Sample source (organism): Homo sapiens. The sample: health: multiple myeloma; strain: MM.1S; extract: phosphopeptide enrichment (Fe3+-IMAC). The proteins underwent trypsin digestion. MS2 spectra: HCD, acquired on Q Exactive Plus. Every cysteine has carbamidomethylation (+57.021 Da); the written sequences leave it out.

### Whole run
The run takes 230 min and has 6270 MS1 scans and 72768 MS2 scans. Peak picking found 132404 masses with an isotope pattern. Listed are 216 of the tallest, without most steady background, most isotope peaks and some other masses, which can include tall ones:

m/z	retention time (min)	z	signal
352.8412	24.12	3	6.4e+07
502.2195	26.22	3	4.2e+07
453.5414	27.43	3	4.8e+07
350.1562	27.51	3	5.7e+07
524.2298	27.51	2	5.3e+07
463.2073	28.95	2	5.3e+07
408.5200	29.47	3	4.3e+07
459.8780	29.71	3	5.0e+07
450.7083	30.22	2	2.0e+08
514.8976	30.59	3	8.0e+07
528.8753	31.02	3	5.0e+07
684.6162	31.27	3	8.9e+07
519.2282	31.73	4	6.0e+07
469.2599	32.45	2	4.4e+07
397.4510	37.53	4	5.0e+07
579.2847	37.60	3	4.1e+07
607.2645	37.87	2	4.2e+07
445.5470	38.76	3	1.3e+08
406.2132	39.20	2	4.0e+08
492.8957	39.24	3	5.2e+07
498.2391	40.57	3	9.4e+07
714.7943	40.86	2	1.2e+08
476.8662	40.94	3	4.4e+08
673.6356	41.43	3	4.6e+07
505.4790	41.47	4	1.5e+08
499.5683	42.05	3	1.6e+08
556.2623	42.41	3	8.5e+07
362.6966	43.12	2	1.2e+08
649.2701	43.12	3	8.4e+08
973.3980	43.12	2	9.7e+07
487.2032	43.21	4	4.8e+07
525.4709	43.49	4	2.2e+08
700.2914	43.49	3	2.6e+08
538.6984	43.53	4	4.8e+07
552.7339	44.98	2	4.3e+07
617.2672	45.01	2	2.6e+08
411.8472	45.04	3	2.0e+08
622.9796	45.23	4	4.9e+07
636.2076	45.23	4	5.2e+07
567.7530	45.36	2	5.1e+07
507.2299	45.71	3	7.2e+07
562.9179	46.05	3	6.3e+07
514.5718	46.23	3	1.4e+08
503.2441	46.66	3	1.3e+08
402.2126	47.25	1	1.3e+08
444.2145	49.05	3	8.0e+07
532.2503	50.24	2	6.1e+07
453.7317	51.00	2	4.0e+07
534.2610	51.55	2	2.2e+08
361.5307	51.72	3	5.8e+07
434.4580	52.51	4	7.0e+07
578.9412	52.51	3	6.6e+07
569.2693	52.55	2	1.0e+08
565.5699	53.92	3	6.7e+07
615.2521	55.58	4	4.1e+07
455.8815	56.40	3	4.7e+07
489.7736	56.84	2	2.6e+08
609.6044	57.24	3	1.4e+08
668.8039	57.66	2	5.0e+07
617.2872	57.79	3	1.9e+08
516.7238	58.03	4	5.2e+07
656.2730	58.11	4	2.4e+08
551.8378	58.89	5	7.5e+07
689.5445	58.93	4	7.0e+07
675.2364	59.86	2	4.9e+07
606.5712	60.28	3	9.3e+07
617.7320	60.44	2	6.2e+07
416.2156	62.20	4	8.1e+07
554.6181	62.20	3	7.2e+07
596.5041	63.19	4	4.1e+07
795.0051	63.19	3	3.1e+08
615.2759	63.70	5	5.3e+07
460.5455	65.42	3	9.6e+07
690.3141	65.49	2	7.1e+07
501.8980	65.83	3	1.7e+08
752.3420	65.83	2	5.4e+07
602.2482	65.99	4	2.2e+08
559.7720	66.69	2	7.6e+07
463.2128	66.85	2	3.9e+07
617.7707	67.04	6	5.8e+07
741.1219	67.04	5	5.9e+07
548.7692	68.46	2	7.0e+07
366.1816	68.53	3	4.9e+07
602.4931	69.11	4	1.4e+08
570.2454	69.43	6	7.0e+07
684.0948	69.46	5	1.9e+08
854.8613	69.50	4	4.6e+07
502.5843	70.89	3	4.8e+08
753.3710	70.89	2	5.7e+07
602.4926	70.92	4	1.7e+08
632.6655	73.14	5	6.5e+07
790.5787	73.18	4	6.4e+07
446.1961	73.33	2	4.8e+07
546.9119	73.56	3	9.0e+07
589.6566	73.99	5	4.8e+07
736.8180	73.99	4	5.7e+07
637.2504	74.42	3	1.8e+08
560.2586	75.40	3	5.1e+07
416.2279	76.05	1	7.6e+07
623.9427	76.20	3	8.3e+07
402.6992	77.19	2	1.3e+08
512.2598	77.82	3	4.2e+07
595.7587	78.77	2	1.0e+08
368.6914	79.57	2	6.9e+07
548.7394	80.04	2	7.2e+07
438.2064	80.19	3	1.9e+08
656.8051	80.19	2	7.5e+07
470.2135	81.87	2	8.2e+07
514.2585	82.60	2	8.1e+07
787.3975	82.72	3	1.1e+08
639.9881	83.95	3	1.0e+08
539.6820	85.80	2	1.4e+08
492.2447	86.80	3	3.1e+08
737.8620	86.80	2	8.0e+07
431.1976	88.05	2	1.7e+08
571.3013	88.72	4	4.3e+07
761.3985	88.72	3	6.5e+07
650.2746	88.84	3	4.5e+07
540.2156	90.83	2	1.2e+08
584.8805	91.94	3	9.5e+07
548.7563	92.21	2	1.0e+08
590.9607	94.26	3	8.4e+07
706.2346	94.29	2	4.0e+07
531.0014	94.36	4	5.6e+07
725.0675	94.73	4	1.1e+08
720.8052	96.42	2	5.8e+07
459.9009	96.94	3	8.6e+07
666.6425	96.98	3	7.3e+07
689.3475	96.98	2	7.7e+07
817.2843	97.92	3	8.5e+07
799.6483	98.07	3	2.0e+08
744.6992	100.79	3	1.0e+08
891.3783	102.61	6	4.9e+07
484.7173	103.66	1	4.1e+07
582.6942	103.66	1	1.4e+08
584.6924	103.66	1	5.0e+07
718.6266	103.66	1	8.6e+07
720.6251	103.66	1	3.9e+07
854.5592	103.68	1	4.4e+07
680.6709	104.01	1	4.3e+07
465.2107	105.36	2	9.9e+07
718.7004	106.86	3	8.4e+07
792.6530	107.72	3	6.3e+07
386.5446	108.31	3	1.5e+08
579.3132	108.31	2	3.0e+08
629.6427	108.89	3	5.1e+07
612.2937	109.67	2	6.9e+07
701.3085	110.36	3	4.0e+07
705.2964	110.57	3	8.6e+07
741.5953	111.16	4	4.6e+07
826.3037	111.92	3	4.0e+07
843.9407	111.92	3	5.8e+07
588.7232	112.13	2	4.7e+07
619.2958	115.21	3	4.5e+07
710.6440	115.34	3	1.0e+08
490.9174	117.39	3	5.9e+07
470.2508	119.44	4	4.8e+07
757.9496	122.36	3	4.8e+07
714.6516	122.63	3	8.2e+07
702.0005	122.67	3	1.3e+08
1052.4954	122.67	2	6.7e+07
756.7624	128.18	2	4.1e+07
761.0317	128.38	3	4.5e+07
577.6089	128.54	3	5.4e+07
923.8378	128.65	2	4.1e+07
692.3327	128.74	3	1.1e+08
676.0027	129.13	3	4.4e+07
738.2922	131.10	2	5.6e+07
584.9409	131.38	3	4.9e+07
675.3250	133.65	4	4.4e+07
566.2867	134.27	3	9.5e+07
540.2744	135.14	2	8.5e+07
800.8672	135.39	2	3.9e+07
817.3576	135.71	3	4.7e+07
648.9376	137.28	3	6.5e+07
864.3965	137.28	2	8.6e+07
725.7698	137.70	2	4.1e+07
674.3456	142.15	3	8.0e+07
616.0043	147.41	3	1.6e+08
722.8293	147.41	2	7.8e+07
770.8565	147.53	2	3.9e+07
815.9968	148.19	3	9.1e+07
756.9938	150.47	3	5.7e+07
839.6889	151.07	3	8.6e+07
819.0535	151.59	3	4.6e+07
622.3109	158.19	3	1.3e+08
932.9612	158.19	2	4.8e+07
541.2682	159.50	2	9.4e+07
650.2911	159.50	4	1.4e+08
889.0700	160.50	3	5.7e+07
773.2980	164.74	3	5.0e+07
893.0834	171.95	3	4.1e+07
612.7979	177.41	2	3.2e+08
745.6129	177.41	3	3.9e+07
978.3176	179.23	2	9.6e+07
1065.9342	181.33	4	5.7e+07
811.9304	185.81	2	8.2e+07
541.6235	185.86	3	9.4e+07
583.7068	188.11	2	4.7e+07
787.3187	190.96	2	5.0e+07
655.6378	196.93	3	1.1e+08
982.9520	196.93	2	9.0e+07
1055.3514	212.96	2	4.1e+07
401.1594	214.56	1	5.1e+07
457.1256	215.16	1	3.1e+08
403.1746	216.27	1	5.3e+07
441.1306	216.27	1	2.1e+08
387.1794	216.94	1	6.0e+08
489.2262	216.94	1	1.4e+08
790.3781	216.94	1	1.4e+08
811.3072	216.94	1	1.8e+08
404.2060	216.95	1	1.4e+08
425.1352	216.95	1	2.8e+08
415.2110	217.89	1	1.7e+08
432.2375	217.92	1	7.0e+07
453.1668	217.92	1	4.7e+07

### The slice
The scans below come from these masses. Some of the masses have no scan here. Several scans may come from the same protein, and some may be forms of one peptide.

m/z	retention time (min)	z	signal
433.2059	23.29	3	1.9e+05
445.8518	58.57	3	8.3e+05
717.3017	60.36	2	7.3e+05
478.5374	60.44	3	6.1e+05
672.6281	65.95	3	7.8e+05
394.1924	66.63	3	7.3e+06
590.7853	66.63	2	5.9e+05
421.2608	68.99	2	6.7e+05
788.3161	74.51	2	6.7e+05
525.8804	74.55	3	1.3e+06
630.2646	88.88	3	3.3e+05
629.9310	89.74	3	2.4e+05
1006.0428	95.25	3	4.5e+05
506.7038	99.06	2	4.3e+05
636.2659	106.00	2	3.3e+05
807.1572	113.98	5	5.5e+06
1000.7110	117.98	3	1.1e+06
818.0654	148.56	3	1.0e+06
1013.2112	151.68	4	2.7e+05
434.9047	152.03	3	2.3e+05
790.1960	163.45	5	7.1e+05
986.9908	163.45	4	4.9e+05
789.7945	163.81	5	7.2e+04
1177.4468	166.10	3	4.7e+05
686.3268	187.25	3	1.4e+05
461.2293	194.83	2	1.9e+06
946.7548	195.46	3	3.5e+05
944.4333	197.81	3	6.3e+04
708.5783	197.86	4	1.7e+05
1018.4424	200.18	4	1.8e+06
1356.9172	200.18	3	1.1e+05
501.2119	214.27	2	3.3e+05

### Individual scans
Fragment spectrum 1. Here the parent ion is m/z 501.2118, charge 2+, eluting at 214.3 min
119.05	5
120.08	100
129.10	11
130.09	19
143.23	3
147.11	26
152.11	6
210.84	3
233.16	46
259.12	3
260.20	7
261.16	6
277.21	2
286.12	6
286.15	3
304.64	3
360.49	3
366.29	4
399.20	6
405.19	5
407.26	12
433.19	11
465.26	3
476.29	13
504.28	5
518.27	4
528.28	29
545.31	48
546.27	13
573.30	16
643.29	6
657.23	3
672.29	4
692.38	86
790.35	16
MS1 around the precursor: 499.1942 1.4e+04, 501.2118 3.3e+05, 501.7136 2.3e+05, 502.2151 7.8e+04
Annotated peaks: {"147.11": "y1 +K", "260.20": "y2 +L", "407.26": "y3 +F", "261.16": "b2 +LF", "129.10": "y1-H2O", "130.09": "y1-NH3", "476.29": "y4-H3PO4", "643.29": "y5-H3PO4", "790.35": "y6-H3PO4", "233.16": "a2", "120.08": "imm(F)"}
First choice: LFS[Phospho]S[Phospho]FLK (0.99)
Source protein: Protein 4.1 (EPB41, P11171)

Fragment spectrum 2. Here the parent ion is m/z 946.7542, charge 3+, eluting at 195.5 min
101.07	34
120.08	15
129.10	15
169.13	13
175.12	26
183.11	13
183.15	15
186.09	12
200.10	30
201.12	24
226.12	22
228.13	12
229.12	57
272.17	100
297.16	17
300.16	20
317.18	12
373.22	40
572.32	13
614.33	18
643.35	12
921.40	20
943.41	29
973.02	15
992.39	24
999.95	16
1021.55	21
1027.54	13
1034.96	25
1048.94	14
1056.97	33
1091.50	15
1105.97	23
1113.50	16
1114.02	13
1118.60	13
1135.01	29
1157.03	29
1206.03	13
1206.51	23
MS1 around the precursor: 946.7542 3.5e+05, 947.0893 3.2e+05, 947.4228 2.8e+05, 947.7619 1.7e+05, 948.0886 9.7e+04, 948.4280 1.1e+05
Annotated peaks: {"175.12": "y1 +R", "272.17": "y2 +P", "1048.94": "y17^2", "1105.97": "y18^2 +N", "1206.03": "y20^2 +SL", "229.12": "b2 +LD", "300.16": "b3 +A", "943.41": "y16-H3PO4^2", "999.95": "y17-H3PO4^2", "1056.97": "y18-H3PO4^2", "1157.03": "y20-H3PO4^2", "201.12": "a2", "186.09": "internal GQ", "200.10": "internal AQ", "228.13": "internal LN", "101.07": "imm(Q)", "120.08": "imm(F)"}
First choice: LDAQSLNLSQEDFDRYMSGQTS[Phospho]PR (0.75); or LDAQSLNLSQEDFDRYMS[Phospho]GQTSPR (0.10); or none of these (0.15)
Same sequence; the site is what is uncertain.
Source protein: Rab5 GDP/GTP exchange factor (RABGEF1, Q9UJ41)

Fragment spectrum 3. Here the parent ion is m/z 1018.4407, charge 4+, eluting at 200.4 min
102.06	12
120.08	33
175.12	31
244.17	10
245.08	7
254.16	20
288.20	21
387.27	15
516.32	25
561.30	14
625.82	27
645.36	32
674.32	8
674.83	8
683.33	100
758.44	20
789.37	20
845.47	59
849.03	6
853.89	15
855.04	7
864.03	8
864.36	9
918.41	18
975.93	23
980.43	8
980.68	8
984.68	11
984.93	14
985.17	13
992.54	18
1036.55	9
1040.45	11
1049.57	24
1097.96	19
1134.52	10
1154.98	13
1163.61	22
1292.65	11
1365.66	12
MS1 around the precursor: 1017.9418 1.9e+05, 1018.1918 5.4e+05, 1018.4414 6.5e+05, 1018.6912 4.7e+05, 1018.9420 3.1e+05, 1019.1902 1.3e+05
Annotated peaks: {"175.12": "y1 +R", "288.20": "y2 +L", "387.27": "y3 +V", "516.32": "y4 +E", "645.36": "y5 +E", "758.44": "y6 +L", "845.47": "y7 +S", "992.54": "y8 +F", "1049.57": "y9 +G", "1163.61": "y10 +N", "1292.65": "y11 +E", "254.16": "b2 +RP", "561.30": "b9^2", "625.82": "b10^2 +E", "1365.66": "b11 +D", "683.33": "b11^2", "789.37": "b13^2 +PD", "853.89": "b14^2 +E", "918.41": "b15^2 +E", "975.93": "b16^2 +D", "1040.45": "b17^2 +E", "1097.96": "b18^2 +D", "1154.98": "b19^2 +N", "674.32": "b11-H2O^2", "245.08": "internal ED", "102.06": "imm(E)", "120.08": "imm(F)", "674.83": "b11-H2O^2 13C"}
First choice: RPWRPEEAVEDPDEEDEDNTS[Phospho]EAENGFSLEEVLR at M+2 (0.70); or RPWRPEEAVEDPDEEDEDNT[Phospho]SEAENGFSLEEVLR at M+2 (0.25)
Same sequence; the site is what is uncertain.
Source protein: CCAAT/enhancer-binding protein zeta (CEBPZ, Q03701)

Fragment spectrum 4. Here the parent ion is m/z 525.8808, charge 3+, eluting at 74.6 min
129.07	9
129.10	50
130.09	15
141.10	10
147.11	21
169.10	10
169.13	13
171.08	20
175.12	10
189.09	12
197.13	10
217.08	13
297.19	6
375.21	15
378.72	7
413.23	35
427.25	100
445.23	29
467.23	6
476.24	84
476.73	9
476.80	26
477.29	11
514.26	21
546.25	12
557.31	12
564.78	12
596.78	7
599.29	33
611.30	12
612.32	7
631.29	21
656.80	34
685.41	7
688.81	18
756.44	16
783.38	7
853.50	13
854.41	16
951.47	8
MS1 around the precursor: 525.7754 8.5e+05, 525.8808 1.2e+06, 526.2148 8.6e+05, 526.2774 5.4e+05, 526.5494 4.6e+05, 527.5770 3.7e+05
Annotated peaks: {"175.12": "y1 +R", "445.23": "y7^2", "546.25": "y9^2 +SD", "596.78": "y10^2 +T", "217.08": "b2 +TD", "413.23": "y7-CH4SO^2", "514.26": "y9-CH4SO^2", "564.78": "y10-CH4SO^2", "631.29": "y11-H3PO4^2", "688.81": "y12-H3PO4^2", "189.09": "a2"}
First choice: TDS[Phospho]TSDGRPAWM[Oxidation]R (0.95)
Source protein: Cytoplasmic dynein 1 heavy chain 1 (DYNC1H1, Q14204)

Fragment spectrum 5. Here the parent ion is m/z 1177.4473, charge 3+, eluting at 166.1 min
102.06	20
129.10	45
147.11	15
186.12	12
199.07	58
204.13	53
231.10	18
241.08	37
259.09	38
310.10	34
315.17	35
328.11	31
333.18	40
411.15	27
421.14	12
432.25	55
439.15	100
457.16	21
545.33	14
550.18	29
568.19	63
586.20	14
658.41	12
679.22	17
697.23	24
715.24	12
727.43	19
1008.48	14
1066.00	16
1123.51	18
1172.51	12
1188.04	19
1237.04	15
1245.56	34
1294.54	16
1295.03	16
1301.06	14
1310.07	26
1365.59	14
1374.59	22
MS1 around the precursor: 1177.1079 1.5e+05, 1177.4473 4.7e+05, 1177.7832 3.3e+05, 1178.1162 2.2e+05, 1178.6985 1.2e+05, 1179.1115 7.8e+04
Annotated peaks: {"147.11": "y1 +K", "204.13": "y2 +G", "333.18": "y3 +E", "432.25": "y4 +V", "545.33": "y5 +I", "658.41": "y6 +L", "1172.51": "y19^2", "1294.54": "y21^2 +DE", "259.09": "b2 +EE", "129.10": "y1-H2O", "186.12": "y2-H2O", "315.17": "y3-H2O", "727.43": "y7-H3PO4", "1008.48": "y17-H3PO4^2", "1066.00": "y18-H3PO4^2", "1123.51": "y19-H3PO4^2", "1188.04": "y20-H3PO4^2", "1245.56": "y21-H3PO4^2", "1310.07": "y22-H3PO4^2", "1374.59": "y23-H3PO4^2", "241.08": "b2-H2O", "328.11": "b3-H3PO4", "457.16": "b4-H3PO4", "586.20": "b5-H3PO4", "715.24": "b6-H3PO4", "102.06": "a1", "231.10": "a2"}
First choice: EES[Phospho]EEEEDEDDEEEEEEEKEKS[Phospho]LIVEGK at M+1 (0.99)
Source protein: Protein DEK (DEK, P35659)

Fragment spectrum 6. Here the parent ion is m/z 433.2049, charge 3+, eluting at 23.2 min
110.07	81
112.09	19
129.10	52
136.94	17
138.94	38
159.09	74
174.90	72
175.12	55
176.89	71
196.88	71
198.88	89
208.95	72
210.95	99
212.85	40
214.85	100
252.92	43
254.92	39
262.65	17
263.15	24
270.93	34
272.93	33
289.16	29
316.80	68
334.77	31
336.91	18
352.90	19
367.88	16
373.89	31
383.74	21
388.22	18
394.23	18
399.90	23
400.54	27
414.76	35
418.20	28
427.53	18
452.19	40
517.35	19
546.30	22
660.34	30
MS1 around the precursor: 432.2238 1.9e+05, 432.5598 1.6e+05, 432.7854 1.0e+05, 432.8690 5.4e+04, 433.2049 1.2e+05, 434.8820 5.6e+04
Annotated peaks: {"175.12": "y1 +R", "289.16": "y2 +N", "418.20": "y3 +E", "546.30": "y4 +K", "660.34": "y5 +N", "452.19": "b5", "427.53": "p-NH3^3", "110.07": "imm(H)", "112.09": "imm(R-NH3)", "159.09": "imm(W)"}
First choice: HGEGAWNKENR (0.99)
Source protein: Bisphosphoglycerate mutase (BPGM, P07738)

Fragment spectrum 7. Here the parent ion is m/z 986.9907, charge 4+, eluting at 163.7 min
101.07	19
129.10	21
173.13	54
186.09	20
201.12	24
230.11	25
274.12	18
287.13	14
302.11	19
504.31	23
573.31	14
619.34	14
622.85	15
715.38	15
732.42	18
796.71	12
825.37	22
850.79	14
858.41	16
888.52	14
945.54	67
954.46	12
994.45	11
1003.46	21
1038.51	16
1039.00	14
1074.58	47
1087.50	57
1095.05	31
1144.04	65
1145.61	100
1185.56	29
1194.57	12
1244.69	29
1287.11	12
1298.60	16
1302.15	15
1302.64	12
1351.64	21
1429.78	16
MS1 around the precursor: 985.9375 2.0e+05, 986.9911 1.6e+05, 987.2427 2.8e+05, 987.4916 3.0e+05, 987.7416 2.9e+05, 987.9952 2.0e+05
Annotated peaks: {"504.31": "y5", "619.34": "y6 +D", "732.42": "y7 +L", "888.52": "y9 +GV", "945.54": "y10 +G", "1074.58": "y11 +E", "1145.61": "y12 +A", "573.31": "y12^2", "1244.69": "y13 +V", "622.85": "y13^2", "1429.78": "y15 +GQ", "715.38": "y15^2", "201.12": "b2 +SL", "825.37": "b16^2", "1003.46": "b20^2", "1087.50": "b22^2 +PA", "1144.04": "b23^2 +I", "1194.57": "b24^2 +T", "796.71": "b24^3", "1287.11": "b26^2 +QG", "858.41": "b26^3", "129.10": "y1-H2O", "1298.60": "b14-H3PO4", "954.46": "b20-H3PO4^2", "994.45": "b20-H2O^2", "1038.51": "b22-H3PO4^2", "1095.05": "b23-H3PO4^2", "1185.56": "b24-H2O^2", "1302.15": "b27-H3PO4^2", "173.13": "a2", "186.09": "internal QG", "230.11": "internal TQ", "287.13": "internal TQG", "101.07": "imm(Q)"}
First choice: SLDGAAAVDSADRS[Phospho]PRPTSAPAITQGQVAEGGVLDASAKK (0.70); or SLDGAAAVDS[Phospho]ADRSPRPTSAPAITQGQVAEGGVLDASAKK (0.15); or none of these (0.15)
Same sequence; the site is what is uncertain.
Source protein: Protein 4.1 (EPB41, P11171)

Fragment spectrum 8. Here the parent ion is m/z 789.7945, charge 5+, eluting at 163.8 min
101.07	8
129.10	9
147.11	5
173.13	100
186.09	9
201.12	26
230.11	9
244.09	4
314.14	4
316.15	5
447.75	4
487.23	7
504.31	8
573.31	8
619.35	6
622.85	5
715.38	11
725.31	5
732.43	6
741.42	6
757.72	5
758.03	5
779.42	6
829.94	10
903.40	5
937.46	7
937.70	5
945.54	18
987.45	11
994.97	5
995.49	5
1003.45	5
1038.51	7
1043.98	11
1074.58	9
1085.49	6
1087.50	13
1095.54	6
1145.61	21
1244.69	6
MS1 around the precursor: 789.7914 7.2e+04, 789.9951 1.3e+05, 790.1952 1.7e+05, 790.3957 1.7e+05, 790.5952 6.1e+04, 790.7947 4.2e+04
Annotated peaks: {"147.11": "y1 +K", "504.31": "y5", "619.35": "y6 +D", "732.43": "y7 +L", "945.54": "y10 +GGV", "1074.58": "y11 +E", "1145.61": "y12 +A", "573.31": "y12^2", "1244.69": "y13 +V", "622.85": "y13^2", "715.38": "y15^2 +GQ", "779.42": "y16^2 +Q", "829.94": "y17^2 +T", "201.12": "b2 +SL", "316.15": "b3 +D", "1003.45": "b20^2", "1087.50": "b22^2 +PA", "129.10": "y1-H2O", "1038.51": "b22-H3PO4^2", "173.13": "a2", "186.09": "internal QG", "230.11": "internal TQ", "244.09": "internal DGA", "314.14": "internal QGQ", "101.07": "imm(Q)"}
First choice: SLDGAAAVDSADRS[Phospho]PRPTSAPAITQGQVAEGGVLDASAKK (0.55); or SLDGAAAVDS[Phospho]ADRSPRPTSAPAITQGQVAEGGVLDASAKK (0.15); or SLDGAAAVDSADRSPRPTS[Phospho]APAITQGQVAEGGVLDASAKK (0.15); or SLDGAAAVDSADRSPRPT[Phospho]SAPAITQGQVAEGGVLDASAKK (0.05)
Same sequence; the site is what is uncertain.
Source protein: Protein 4.1 (EPB41, P11171)

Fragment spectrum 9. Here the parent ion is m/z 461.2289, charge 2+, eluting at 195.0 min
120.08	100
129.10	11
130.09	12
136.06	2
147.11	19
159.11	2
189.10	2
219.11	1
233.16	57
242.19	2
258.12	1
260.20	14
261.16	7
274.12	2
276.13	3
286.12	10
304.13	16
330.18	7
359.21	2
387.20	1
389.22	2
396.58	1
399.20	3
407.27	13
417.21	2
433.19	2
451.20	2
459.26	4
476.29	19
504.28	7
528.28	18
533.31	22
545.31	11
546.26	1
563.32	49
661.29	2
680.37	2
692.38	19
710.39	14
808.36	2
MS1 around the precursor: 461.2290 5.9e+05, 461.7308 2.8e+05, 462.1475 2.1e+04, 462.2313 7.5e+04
Against scan 1, this peptide measures about 79.97 Da lighter. The peaks in common include that scan's b2, y1, y2 and y3.
Annotated peaks: {"147.11": "y1 +K", "260.20": "y2 +L", "407.27": "y3 +F", "661.29": "y5 +SS[Phospho]", "808.36": "y6 +F", "261.16": "b2 +LF", "129.10": "y1-H2O", "130.09": "y1-NH3", "242.19": "y2-H2O", "476.29": "y4-H3PO4", "563.32": "y5-H3PO4", "710.39": "y6-H3PO4", "330.18": "b3-H2O", "417.21": "b4-H3PO4", "233.16": "a2", "120.08": "imm(F)"}
First choice: LFSS[Phospho]FLK (0.75); or LFS[Phospho]SFLK (0.25)
Same sequence; the site is what is uncertain.
Source protein: Protein 4.1 (EPB41, P11171)

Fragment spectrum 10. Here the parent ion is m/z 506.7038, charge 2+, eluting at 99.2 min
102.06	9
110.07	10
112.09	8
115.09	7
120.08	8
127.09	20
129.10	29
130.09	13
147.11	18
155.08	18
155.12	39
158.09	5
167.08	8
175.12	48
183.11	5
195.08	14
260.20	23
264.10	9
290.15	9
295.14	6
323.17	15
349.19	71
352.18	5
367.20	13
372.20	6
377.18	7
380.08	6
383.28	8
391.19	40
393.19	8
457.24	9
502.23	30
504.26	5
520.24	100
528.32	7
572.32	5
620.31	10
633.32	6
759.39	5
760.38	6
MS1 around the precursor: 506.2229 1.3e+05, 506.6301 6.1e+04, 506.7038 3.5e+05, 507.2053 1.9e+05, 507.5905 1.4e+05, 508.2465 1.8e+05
Annotated peaks: {"175.12": "y1 +R", "290.15": "y2 +D", "391.19": "y3 +T", "520.24": "y4 +E", "633.32": "y5 +I", "380.08": "b3 +[Gln->pyro-Glu]-QT[Phospho]S", "158.09": "y1-NH3", "502.23": "y4-H2O", "195.08": "b2-H3PO4", "102.06": "imm(E)", "112.09": "imm(R-NH3)"}
First choice: [Gln->pyro-Glu]-QT[Phospho]SIETDR (0.65); or [Gln->pyro-Glu]-QTS[Phospho]IETDR (0.35)
Same sequence; the site is what is uncertain.
Source protein: Rab5 GDP/GTP exchange factor (RABGEF1, Q9UJ41)

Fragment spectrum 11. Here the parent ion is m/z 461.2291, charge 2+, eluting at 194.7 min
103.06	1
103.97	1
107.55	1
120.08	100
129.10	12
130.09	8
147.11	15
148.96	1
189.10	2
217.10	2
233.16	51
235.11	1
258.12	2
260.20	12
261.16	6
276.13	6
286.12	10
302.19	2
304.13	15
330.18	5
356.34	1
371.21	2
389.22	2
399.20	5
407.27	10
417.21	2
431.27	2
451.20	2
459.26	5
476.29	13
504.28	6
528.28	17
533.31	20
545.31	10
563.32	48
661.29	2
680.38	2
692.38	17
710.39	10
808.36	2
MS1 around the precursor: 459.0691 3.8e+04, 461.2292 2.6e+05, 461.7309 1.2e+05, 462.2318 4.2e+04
Compared with scan 1, this peptide measures about 79.97 Da lighter. The peaks in common include that scan's b2, y1, y2 and y3.
Annotated peaks: {"147.11": "y1 +K", "260.20": "y2 +L", "407.27": "y3 +F", "661.29": "y5 +SS[Phospho]", "808.36": "y6 +F", "261.16": "b2 +LF", "129.10": "y1-H2O", "130.09": "y1-NH3", "476.29": "y4-H3PO4", "563.32": "y5-H3PO4", "710.39": "y6-H3PO4", "330.18": "b3-H2O", "417.21": "b4-H3PO4", "233.16": "a2", "217.10": "internal FS-H2O", "235.11": "internal FS", "120.08": "imm(F)"}
First choice: LFSS[Phospho]FLK (0.85); or LFS[Phospho]SFLK (0.15)
Same sequence; the site is what is uncertain.
Source protein: Protein 4.1 (EPB41, P11171)

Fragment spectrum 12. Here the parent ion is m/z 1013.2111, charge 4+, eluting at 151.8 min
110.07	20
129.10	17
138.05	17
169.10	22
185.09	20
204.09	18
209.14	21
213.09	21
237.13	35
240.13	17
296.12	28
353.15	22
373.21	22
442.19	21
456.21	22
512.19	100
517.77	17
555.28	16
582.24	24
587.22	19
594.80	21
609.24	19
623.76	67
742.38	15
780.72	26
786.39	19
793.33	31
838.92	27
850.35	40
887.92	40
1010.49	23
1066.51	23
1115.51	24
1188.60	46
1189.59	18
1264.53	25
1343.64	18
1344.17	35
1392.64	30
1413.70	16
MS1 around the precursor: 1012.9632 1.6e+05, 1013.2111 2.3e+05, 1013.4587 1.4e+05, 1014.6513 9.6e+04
Annotated peaks: {"373.21": "y3 +PEK", "517.77": "y10^2", "1188.60": "y12 +PG", "594.80": "y12^2", "1413.70": "y14 +PQ", "887.92": "y17^2 +PPS[Phospho]", "1115.51": "y21^2", "1392.64": "y27^2", "237.13": "b2 +HV", "512.19": "b4 +CD", "609.24": "b5 +P", "793.33": "b7 +PS", "850.35": "b8 +G", "582.24": "b11^2 +PDT", "1264.53": "b12 +T", "129.10": "y1-H2O", "838.92": "y17-H3PO4^2", "296.12": "b5-H2O^2", "623.76": "b12-H2O^2", "209.14": "a2", "169.10": "internal PA", "185.09": "internal PS", "213.09": "internal DP", "240.13": "internal PAA", "442.19": "internal PAASD", "456.21": "internal PTEQ", "555.28": "internal PAASDL", "587.22": "internal PPS[Phospho]PQ", "110.07": "imm(H)"}
First choice: HVCDPPSGPDTTPAASDLPTEQPPS[Phospho]PQPGPPAASHTPEK at M+2 (0.90)
Source protein: Cytokine receptor common subunit beta (CSF2RB, P32927)

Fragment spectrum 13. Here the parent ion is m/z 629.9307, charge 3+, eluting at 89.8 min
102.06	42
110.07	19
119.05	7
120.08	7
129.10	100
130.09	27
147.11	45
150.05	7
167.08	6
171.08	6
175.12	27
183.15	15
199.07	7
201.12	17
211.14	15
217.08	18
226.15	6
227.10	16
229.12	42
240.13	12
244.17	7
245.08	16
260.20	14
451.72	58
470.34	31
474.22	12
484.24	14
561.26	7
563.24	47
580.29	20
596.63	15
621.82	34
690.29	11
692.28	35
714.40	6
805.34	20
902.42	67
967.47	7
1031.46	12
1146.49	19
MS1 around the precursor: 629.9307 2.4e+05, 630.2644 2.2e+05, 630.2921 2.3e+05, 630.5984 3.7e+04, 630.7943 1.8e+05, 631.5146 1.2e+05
Annotated peaks: {"147.11": "y1 +K", "260.20": "y2 +I", "470.34": "y4 +PL", "714.40": "y6 +DE", "474.22": "b4", "561.26": "b5 +S", "690.29": "b6 +E", "129.10": "y1-H2O", "130.09": "y1-NH3", "240.13": "b2-H2O", "102.06": "imm(E)"}
First choice: KESESEDS[Phospho]SDDEPLIK (0.45); or KESESEDSS[Phospho]DDEPLIK (0.40)
Same sequence; the site is what is uncertain.
Source protein: Protein DEK (DEK, P35659)

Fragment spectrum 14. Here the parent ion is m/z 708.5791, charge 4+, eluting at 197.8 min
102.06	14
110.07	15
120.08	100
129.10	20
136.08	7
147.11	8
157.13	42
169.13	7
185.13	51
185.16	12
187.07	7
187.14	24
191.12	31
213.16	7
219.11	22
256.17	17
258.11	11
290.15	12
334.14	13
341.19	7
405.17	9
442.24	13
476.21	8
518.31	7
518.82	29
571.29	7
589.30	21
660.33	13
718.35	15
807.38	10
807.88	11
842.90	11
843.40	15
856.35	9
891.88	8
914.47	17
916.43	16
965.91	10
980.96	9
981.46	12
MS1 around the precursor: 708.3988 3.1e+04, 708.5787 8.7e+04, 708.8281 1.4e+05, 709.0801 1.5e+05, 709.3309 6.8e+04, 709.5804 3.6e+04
Annotated peaks: {"147.11": "y1 +K", "341.19": "y3 +GH", "442.24": "y4 +T", "718.35": "y6 +EF", "914.47": "y8 +PV", "891.88": "y15^2", "185.13": "b2 +LA", "256.17": "b3 +A", "589.30": "b6 +FAD", "660.33": "b7 +A", "129.10": "y1-H2O", "807.38": "y14-H3PO4^2", "842.90": "y15-H3PO4^2", "916.43": "y16-H3PO4^2", "980.96": "y17-H3PO4^2", "571.29": "b6-H2O", "157.13": "a2", "187.07": "internal AD", "191.12": "internal AF-CO", "219.11": "internal AF", "258.11": "internal ADA", "290.15": "internal AAF", "334.14": "internal FAD", "405.17": "internal AFAD", "102.06": "imm(E)", "110.07": "imm(H)", "120.08": "imm(F)", "807.88": "y14-H3PO4^2 13C", "843.40": "y15-H3PO4^2 13C", "981.46": "y17-H3PO4^2 13C"}
First choice: LAAFADALEFADEEKES[Phospho]PVEFTGHK (0.99)
Source protein: Polynucleotide 5'-hydroxyl-kinase NOL9 (NOL9, Q5SY16)

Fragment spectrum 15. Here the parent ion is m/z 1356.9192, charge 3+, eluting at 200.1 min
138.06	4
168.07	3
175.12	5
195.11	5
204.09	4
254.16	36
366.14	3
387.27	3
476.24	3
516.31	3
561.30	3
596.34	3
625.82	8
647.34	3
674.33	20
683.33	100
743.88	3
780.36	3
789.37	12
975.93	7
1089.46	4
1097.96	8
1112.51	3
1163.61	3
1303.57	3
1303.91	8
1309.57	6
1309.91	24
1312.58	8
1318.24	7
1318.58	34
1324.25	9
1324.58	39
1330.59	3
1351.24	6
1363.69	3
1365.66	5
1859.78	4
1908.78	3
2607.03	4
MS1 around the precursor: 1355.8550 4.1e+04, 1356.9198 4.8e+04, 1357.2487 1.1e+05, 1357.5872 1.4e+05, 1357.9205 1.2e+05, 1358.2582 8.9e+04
Annotated peaks: {"175.12": "y1 +R", "387.27": "y3 +VL", "516.31": "y4 +E", "1163.61": "y10", "1363.69": "y12 +AE", "2607.03": "y22", "254.16": "b2 +RP", "596.34": "b4 +WR", "476.24": "b7^2 +PEE", "561.30": "b9^2 +AV", "625.82": "b10^2 +E", "1365.66": "b11 +D", "683.33": "b11^2", "789.37": "b13^2 +PD", "975.93": "b16^2 +EED", "1097.96": "b18^2 +ED", "674.33": "b11-H2O^2", "780.36": "b13-H2O^2", "1089.46": "b18-NH3^2", "1324.25": "p-H3PO4^3", "1351.24": "p-NH3^3", "1324.58": "p-H3PO4^3 13C"}
First choice: RPWRPEEAVEDPDEEDEDNTS[Phospho]EAENGFSLEEVLR (0.65); or RPWRPEEAVEDPDEEDEDNT[Phospho]SEAENGFSLEEVLR (0.25)
Same sequence; the site is what is uncertain.
Source protein: CCAAT/enhancer-binding protein zeta (CEBPZ, Q03701)

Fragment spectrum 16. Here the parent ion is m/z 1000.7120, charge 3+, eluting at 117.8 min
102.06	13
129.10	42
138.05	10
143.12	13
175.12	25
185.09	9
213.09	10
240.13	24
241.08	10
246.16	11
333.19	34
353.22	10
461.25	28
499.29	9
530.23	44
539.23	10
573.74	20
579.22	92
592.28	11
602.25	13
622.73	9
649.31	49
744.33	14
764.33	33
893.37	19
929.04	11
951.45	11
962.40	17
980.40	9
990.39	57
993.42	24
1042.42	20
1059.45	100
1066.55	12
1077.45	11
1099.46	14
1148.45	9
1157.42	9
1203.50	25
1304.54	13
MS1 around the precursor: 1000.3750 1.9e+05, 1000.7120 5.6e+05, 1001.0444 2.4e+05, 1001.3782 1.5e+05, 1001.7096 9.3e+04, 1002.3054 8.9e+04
Annotated peaks: {"175.12": "y1 +R", "246.16": "y2 +A", "333.19": "y3 +S", "461.25": "y4 +Q", "592.28": "y5 +M", "649.31": "y6 +G", "764.33": "y7 +D", "893.37": "y8 +E", "1157.42": "y10 +PS[Phospho]", "579.22": "y10^2", "622.73": "y11^2 +S", "499.29": "b4", "962.40": "y9-H3PO4", "1059.45": "y10-H3PO4", "530.23": "y10-H3PO4^2", "573.74": "y11-H3PO4^2", "1203.50": "y12-H3PO4", "602.25": "y12-H3PO4^2", "1304.54": "y13-H3PO4", "240.13": "b2-H2O", "353.22": "b3-H2O", "102.06": "a1", "185.09": "internal SP"}
First choice: EKLQEEGGGS[Phospho]DEEETGSPS[Phospho]EDGMQSAR at M+1 (0.95)
Source protein: Periodic tryptophan protein 1 homolog (PWP1, Q13610)

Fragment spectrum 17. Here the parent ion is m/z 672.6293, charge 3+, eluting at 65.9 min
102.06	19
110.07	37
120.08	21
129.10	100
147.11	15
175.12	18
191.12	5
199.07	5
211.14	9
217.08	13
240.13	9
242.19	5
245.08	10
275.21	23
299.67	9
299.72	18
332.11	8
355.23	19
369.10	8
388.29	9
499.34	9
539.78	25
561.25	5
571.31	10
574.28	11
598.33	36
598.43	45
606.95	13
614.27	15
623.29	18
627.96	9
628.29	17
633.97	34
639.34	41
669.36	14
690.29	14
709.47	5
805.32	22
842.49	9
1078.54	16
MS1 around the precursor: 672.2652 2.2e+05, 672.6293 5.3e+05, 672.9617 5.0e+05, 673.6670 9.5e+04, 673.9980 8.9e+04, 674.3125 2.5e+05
Annotated peaks: {"147.11": "y1 +K", "275.21": "y2 +K", "388.29": "y3 +I", "598.43": "y5 +PL", "299.72": "y5^2", "842.49": "y7 +DE", "561.25": "b5", "690.29": "b6 +E", "805.32": "b7 +D", "129.10": "y1-H2O", "355.23": "y6-H2O^2", "240.13": "b2-H2O", "332.11": "internal SED", "102.06": "imm(E)"}
First choice: KESESEDS[Phospho]SDDEPLIKK (0.50); or KESESEDSS[Phospho]DDEPLIKK (0.50)
Same sequence; the site is what is uncertain.
Source protein: Protein DEK (DEK, P35659)

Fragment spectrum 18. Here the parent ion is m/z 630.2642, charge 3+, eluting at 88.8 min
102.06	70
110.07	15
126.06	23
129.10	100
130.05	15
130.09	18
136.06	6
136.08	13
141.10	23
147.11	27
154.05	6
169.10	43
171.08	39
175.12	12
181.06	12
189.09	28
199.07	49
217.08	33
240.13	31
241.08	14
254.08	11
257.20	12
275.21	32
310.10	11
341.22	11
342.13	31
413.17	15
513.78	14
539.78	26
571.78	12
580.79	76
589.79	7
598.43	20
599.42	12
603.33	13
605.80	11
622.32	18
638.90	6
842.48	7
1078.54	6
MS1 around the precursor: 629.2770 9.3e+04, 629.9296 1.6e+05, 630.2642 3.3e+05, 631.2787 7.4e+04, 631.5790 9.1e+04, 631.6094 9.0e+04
Annotated peaks: {"147.11": "y1 +K", "275.21": "y2 +K", "598.43": "y5 +PLI", "217.08": "b2 +ES", "129.10": "y1-H2O", "130.09": "y1-NH3", "257.20": "y2-H2O", "513.78": "y9-H3PO4^2", "199.07": "b2-H2O", "102.06": "a1", "189.09": "a2", "342.13": "internal DEP"}
First choice: ESESEDSS[Phospho]DDEPLIKK at M+1 (0.75); or ESES[Phospho]EDSSDDEPLIKK at M+1 (0.05); or ESESEDS[Phospho]SDDEPLIKK at M+1 (0.05)
Same sequence; the site is what is uncertain.
Source protein: Protein DEK (DEK, P35659)

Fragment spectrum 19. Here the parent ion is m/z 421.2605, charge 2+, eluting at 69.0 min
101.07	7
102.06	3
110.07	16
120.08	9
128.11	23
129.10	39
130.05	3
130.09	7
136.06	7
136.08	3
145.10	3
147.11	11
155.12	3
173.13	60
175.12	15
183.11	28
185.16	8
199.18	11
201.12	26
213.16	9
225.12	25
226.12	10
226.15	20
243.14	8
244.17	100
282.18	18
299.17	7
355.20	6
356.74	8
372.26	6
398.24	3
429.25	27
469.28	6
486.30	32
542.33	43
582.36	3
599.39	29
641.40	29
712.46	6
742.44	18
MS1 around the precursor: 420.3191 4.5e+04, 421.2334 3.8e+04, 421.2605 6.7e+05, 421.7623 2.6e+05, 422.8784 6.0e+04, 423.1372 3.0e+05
Annotated peaks: {"147.11": "y1 +K", "244.17": "y2 +P", "372.26": "y3 +K", "486.30": "y4 +N", "599.39": "y5 +L", "712.46": "y6 +L", "356.74": "y6^2", "130.05": "b1 +[Acetyl]-S", "243.14": "b2 +L", "129.10": "y1-H2O", "130.09": "y1-NH3", "226.15": "y2-H2O", "469.28": "y4-NH3", "582.36": "y5-NH3", "225.12": "b2-H2O", "102.06": "a1"}
First choice: [Acetyl]-SLLNKPK (0.98)
Source protein: Small nuclear ribonucleoprotein Sm D2 (SNRPD2, P62316)
Likely interfering peptide: VTVLGQPK [z=2] - b2 201.12, y4 429.25, y5 542.33, y6 641.40, y7 742.44

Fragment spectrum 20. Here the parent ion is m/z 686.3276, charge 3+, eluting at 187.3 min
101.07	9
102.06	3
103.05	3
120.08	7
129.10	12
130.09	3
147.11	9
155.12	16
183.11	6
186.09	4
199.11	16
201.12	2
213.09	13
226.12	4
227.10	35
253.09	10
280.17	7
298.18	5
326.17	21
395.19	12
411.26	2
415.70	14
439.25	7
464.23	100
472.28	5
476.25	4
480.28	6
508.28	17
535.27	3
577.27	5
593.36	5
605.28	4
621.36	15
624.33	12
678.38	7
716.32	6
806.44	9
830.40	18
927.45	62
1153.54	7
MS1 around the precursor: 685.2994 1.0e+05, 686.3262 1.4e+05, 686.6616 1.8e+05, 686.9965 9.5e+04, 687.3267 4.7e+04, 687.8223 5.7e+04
Annotated peaks: {"147.11": "y1 +K", "476.25": "y5", "605.28": "y6 +E", "830.40": "y8 +PQ", "415.70": "y8^2", "927.45": "y9 +P", "464.23": "y9^2", "1153.54": "y11 +PE", "577.27": "y11^2", "129.10": "y1-H2O", "130.09": "y1-NH3", "716.32": "y7-NH3", "183.11": "b2-H3PO4", "280.17": "b3-H3PO4", "395.19": "b4-H3PO4", "508.28": "b5-H3PO4", "621.36": "b6-H3PO4", "678.38": "b7-H3PO4", "806.44": "b8-H3PO4", "253.09": "a2", "186.09": "internal GQ", "199.11": "internal PE-CO", "213.09": "internal PD", "226.12": "internal QP", "227.10": "internal PE", "326.17": "internal LPD", "439.25": "internal LPDI", "624.33": "internal PDILGQ", "101.07": "imm(Q)", "102.06": "imm(E)"}
First choice: S[Phospho]LPDILGQPEPPQEGGSQK (0.99)
Source protein: Cytokine receptor common subunit beta (CSF2RB, P32927)

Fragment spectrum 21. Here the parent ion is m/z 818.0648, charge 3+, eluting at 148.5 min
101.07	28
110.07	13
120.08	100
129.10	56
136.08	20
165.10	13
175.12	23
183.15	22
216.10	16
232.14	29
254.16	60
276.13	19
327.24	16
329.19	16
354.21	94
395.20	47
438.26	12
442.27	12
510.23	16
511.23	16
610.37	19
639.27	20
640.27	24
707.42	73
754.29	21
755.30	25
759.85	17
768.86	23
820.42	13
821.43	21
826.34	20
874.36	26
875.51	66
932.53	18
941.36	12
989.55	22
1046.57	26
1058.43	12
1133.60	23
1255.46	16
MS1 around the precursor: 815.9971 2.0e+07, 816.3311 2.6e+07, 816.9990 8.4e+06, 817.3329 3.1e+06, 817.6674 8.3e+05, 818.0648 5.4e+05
Annotated peaks: {"175.12": "y1 +R", "329.19": "y3 +GP", "165.10": "y3^2", "610.37": "y6 +PAL", "707.42": "y7 +P", "354.21": "y7^2", "875.51": "y9 +PA", "438.26": "y9^2", "932.53": "y10 +G", "989.55": "y11 +G", "1046.57": "y12 +G", "1133.60": "y13 +S", "254.16": "b2 +RP", "874.36": "b9-H2O", "1058.43": "b11-H2O", "216.10": "internal SQ", "101.07": "imm(Q)"}
First choice: RPSQGAAGS[Phospho]PSLESGGGPAPPALGPR at M+1 (0.45); or RPS[Phospho]QGAAGSPSLESGGGPAPPALGPR at M+1 (0.40)
Same sequence; the site is what is uncertain.
Source protein: Cytokine receptor common subunit beta (CSF2RB, P32927)

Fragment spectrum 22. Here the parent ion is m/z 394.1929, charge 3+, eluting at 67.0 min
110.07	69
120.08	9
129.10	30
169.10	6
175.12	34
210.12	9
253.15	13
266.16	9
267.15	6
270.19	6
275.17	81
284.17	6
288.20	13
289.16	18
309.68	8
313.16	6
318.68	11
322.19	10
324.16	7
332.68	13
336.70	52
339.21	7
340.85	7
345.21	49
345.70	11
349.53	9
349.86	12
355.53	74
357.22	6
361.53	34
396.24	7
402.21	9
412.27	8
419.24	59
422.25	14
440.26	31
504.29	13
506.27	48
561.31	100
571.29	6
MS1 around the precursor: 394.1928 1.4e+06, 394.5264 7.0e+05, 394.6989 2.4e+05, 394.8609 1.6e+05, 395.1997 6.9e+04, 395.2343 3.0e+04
Annotated peaks: {"175.12": "y1 +R", "322.19": "y2 +F", "419.24": "y3 +P", "210.12": "y3^2", "506.27": "y4 +S", "270.19": "b2 +RL", "357.22": "b3 +S", "402.21": "y3-NH3", "313.16": "y5-H2O^2", "339.21": "b3-H2O", "440.26": "b4-H3PO4", "289.16": "b5-H3PO4^2", "332.68": "b6-H3PO4^2", "361.53": "p-H3PO4^3", "110.07": "imm(H)", "120.08": "imm(F)"}
First choice: RLST[Phospho]HSPFR (0.85); or RLS[Phospho]THSPFR (0.15)
Same sequence; the site is what is uncertain.
Source protein: Protein 4.1 (EPB41, P11171)

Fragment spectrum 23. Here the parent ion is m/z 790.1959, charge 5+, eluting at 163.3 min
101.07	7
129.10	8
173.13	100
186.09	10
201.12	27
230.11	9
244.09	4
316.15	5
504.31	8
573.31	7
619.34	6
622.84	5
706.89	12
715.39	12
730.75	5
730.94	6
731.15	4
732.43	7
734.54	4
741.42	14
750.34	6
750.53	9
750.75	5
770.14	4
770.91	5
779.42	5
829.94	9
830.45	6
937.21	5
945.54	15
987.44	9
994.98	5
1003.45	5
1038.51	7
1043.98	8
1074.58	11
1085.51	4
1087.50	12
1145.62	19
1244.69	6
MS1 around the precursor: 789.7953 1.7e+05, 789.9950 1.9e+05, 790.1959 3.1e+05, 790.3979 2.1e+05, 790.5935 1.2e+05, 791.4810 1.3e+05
Annotated peaks: {"504.31": "y5", "619.34": "y6 +D", "732.43": "y7 +L", "945.54": "y10 +GGV", "1074.58": "y11 +E", "1145.62": "y12 +A", "573.31": "y12^2", "1244.69": "y13 +V", "622.84": "y13^2", "715.39": "y15^2 +GQ", "779.42": "y16^2 +Q", "829.94": "y17^2 +T", "201.12": "b2 +SL", "316.15": "b3 +D", "1003.45": "b20^2", "1087.50": "b22^2 +PA", "129.10": "y1-H2O", "770.91": "y16-NH3^2", "1038.51": "b22-H3PO4^2", "173.13": "a2", "186.09": "internal QG", "230.11": "internal TQ", "244.09": "internal DGA", "101.07": "imm(Q)"}
First choice: SLDGAAAVDSADRS[Phospho]PRPTSAPAITQGQVAEGGVLDASAKK at M+2 (0.55); or SLDGAAAVDS[Phospho]ADRSPRPTSAPAITQGQVAEGGVLDASAKK at M+2 (0.15); or SLDGAAAVDSADRSPRPTS[Phospho]APAITQGQVAEGGVLDASAKK at M+2 (0.15); or SLDGAAAVDSADRSPRPT[Phospho]SAPAITQGQVAEGGVLDASAKK at M+2 (0.05)
Same sequence; the site is what is uncertain.
Source protein: Protein 4.1 (EPB41, P11171)

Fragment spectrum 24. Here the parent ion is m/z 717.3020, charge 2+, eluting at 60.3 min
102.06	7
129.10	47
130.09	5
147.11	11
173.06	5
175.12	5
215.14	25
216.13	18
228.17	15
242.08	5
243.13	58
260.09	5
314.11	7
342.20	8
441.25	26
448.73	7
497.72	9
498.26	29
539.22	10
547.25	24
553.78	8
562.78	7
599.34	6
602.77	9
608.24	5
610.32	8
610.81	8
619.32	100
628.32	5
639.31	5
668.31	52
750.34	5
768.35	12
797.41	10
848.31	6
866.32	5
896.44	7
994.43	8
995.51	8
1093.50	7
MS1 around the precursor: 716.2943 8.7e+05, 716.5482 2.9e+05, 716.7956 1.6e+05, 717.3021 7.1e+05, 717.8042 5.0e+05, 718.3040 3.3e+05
Annotated peaks: {"147.11": "y1 +K", "314.11": "y2 +S[Phospho]", "539.22": "y4 +PQ", "243.13": "b2 +IE", "342.20": "b3 +V", "599.34": "b5 +KE", "129.10": "y1-H2O", "130.09": "y1-NH3", "216.13": "y2-H3PO4", "441.25": "y4-H3PO4", "608.24": "y5-H3PO4", "866.32": "y7-H3PO4", "994.43": "y8-H3PO4", "497.72": "y8-H3PO4^2", "1093.50": "y9-H3PO4", "547.25": "y9-H3PO4^2", "797.41": "b7-H3PO4", "215.14": "a2", "668.31": "p-H3PO4^2", "228.17": "internal VK", "102.06": "imm(E)"}
First choice: IEVKEES[Phospho]PQS[Phospho]K (0.99)
Source protein: Protein 4.1 (EPB41, P11171)

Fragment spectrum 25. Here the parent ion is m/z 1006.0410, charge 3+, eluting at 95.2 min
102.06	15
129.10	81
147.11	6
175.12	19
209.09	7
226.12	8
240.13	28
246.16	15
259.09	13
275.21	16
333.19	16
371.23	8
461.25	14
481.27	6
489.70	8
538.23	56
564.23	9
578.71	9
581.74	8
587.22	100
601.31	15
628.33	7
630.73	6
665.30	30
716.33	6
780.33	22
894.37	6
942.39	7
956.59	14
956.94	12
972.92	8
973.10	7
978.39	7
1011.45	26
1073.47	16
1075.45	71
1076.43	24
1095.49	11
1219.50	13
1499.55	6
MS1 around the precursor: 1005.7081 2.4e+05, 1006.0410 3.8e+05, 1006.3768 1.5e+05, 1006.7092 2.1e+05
Annotated peaks: {"175.12": "y1 +R", "246.16": "y2 +A", "333.19": "y3 +S", "461.25": "y4 +Q", "665.30": "y6 +GM[Oxidation]", "780.33": "y7 +D", "587.22": "y10^2 +PS[Phospho]E", "630.73": "y11^2 +S", "371.23": "b3 +EKL", "628.33": "b5 +QE", "716.33": "y7-CH4SO", "978.39": "y9-H3PO4", "489.70": "y9-H3PO4^2", "1075.45": "y10-H3PO4", "538.23": "y10-H3PO4^2", "578.71": "y10-NH3^2", "581.74": "y11-H3PO4^2", "1219.50": "y12-H3PO4", "240.13": "b2-H2O", "481.27": "b4-H2O", "102.06": "a1", "259.09": "internal EE"}
First choice: EKLQEEGGGS[Phospho]DEEETGSPS[Phospho]EDGM[Oxidation]QSAR at M+1 (0.75); or EKLQEEGGGSDEEET[Phospho]GSPS[Phospho]EDGM[Oxidation]QSAR at M+1 (0.15)
Same sequence; the site is what is uncertain.
Source protein: Periodic tryptophan protein 1 homolog (PWP1, Q13610)

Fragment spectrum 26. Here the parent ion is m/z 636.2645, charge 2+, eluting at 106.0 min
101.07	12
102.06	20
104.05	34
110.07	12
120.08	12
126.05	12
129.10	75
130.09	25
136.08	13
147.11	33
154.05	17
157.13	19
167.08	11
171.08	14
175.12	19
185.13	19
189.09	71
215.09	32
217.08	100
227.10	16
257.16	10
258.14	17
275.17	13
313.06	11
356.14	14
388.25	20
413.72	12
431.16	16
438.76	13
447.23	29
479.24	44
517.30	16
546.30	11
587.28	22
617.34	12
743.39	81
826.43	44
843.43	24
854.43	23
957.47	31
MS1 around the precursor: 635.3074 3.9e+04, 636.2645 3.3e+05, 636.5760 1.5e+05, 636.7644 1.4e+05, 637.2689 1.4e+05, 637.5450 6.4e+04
Annotated peaks: {"147.11": "y1 +K", "275.17": "y2 +Q", "388.25": "y3 +L", "517.30": "y4 +E", "743.39": "y6 +PE", "217.08": "b2 +SE", "129.10": "y1-H2O", "130.09": "y1-NH3", "257.16": "y2-H2O", "258.14": "y2-NH3", "826.43": "y7-H3PO4", "413.72": "y7-H3PO4^2", "957.47": "y8-H3PO4", "479.24": "y8-H3PO4^2", "431.16": "b4-H3PO4", "189.09": "a2", "587.28": "p-H3PO4^2", "227.10": "internal PE", "313.06": "internal MT[Phospho]", "356.14": "internal PEE", "101.07": "imm(Q)", "102.06": "imm(E)", "104.05": "imm(M)"}
First choice: SEMT[Phospho]PEELQK (0.99)
Source protein: Small nuclear ribonucleoprotein Sm D2 (SNRPD2, P62316)

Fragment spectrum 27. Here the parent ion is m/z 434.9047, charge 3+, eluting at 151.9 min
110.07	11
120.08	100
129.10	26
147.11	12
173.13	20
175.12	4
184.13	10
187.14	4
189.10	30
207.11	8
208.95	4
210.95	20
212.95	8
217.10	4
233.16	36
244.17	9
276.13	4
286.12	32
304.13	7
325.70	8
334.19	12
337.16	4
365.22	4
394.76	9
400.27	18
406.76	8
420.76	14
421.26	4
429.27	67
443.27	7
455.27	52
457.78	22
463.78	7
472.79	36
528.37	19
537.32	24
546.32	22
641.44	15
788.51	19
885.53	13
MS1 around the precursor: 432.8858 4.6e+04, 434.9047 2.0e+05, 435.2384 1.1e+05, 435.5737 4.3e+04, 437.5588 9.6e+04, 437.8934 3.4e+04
Against scan 11, the neutral mass is about 381.25 Da heavier. Shared peaks include scan 11's y1. Moved by the same mass: scan 11's y2 to 641.44 (y5 here), y3 to 788.51 (y6 here).
Annotated peaks: {"147.11": "y1 +K", "244.17": "y2 +P", "400.27": "y3 +R", "528.37": "y4 +K", "641.44": "y5 +L", "788.51": "y6 +F", "394.76": "y6^2", "129.10": "y1-H2O", "429.27": "y7-H3PO4^2", "472.79": "y8-H3PO4^2", "546.32": "y9-H3PO4^2", "233.16": "a2", "120.08": "imm(F)"}
First choice: LFSS[Phospho]FLKRPK (0.90); or LFS[Phospho]SFLKRPK (0.10)
Same sequence; the site is what is uncertain.
Source protein: Protein 4.1 (EPB41, P11171)

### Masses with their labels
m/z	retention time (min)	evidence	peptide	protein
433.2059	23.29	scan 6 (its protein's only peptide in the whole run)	HGEGAWNKENR	BPGM (rests on one peptide)
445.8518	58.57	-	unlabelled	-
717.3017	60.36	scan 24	IEVKEES[Phospho]PQS[Phospho]K	EPB41
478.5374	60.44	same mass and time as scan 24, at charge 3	IEVKEES[Phospho]PQS[Phospho]K	EPB41
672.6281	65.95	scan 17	KESESEDS[Phospho]SDDEPLIKK (site uncertain)	DEK
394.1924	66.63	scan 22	RLST[Phospho]HSPFR (site uncertain)	EPB41
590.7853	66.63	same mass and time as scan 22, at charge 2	RLST[Phospho]HSPFR (site uncertain)	EPB41
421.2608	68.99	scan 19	[Acetyl]-SLLNKPK	SNRPD2
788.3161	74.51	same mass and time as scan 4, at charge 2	TDS[Phospho]TSDGRPAWM[Oxidation]R	DYNC1H1
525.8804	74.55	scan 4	TDS[Phospho]TSDGRPAWM[Oxidation]R	DYNC1H1
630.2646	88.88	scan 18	ESESEDSS[Phospho]DDEPLIKK at M+1 (site uncertain)	DEK
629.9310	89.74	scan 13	KESESEDS[Phospho]SDDEPLIK (site uncertain)	DEK
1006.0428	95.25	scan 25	EKLQEEGGGS[Phospho]DEEETGSPS[Phospho]EDGM[Oxidation]QSAR at M+1 (site uncertain)	PWP1
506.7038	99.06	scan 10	[Gln->pyro-Glu]-QT[Phospho]SIETDR (site uncertain)	RABGEF1
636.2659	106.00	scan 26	SEMT[Phospho]PEELQK	SNRPD2
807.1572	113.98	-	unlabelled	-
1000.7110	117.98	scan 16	EKLQEEGGGS[Phospho]DEEETGSPS[Phospho]EDGMQSAR at M+1	PWP1
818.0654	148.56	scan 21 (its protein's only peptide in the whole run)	RPSQGAAGS[Phospho]PSLESGGGPAPPALGPR at M+1 (site uncertain)	CSF2RB (rests on one peptide)
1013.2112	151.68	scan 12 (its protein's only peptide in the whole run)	HVCDPPSGPDTTPAASDLPTEQPPS[Phospho]PQPGPPAASHTPEK at M+2	CSF2RB (rests on one peptide)
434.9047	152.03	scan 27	LFSS[Phospho]FLKRPK (site uncertain)	EPB41
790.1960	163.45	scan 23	SLDGAAAVDSADRS[Phospho]PRPTSAPAITQGQVAEGGVLDASAKK at M+2 (site uncertain)	EPB41
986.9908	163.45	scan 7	SLDGAAAVDSADRS[Phospho]PRPTSAPAITQGQVAEGGVLDASAKK (site uncertain)	EPB41
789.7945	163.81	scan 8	SLDGAAAVDSADRS[Phospho]PRPTSAPAITQGQVAEGGVLDASAKK (site uncertain)	EPB41
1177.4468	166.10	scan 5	EES[Phospho]EEEEDEDDEEEEEEEKEKS[Phospho]LIVEGK at M+1	DEK
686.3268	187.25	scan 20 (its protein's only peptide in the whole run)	S[Phospho]LPDILGQPEPPQEGGSQK	CSF2RB (rests on one peptide)
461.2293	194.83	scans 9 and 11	LFSS[Phospho]FLK (site uncertain)	EPB41
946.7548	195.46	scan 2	LDAQSLNLSQEDFDRYMSGQTS[Phospho]PR (site uncertain)	RABGEF1
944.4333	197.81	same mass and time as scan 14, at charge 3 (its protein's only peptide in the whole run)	LAAFADALEFADEEKES[Phospho]PVEFTGHK	NOL9 (rests on one peptide)
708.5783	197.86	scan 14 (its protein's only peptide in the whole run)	LAAFADALEFADEEKES[Phospho]PVEFTGHK	NOL9 (rests on one peptide)
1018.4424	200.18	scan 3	RPWRPEEAVEDPDEEDEDNTS[Phospho]EAENGFSLEEVLR at M+2 (site uncertain)	CEBPZ
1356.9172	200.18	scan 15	RPWRPEEAVEDPDEEDEDNTS[Phospho]EAENGFSLEEVLR (site uncertain)	CEBPZ
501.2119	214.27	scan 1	LFS[Phospho]S[Phospho]FLK	EPB41

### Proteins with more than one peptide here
- Scans 1, 7, 8, 9, 11, 22, 23, 24 and 27: 5 peptides of Protein 4.1 (EPB41, P11171). These scans cover residues 82-91, 182-192, 542-581 and 707-715 of its 864 residues.
- Scans 2 and 10: 2 peptides of Rab5 GDP/GTP exchange factor (RABGEF1, Q9UJ41). These scans cover residues 130-137 and 369-392 of its 491 residues.
- Scans 5, 13, 17 and 18: 4 peptides of Protein DEK (DEK, P35659). These scans cover residues 30-57 and 299-315 of its 375 residues.
- Scans 12, 20 and 21: 3 peptides of Cytokine receptor common subunit beta (CSF2RB, P32927). These scans cover residues 544-582, 601-619 and 657-682 of its 897 residues.
- Scans 19 and 26: 2 peptides of Small nuclear ribonucleoprotein Sm D2 (SNRPD2, P62316). These scans cover residues 2-18 of its 118 residues.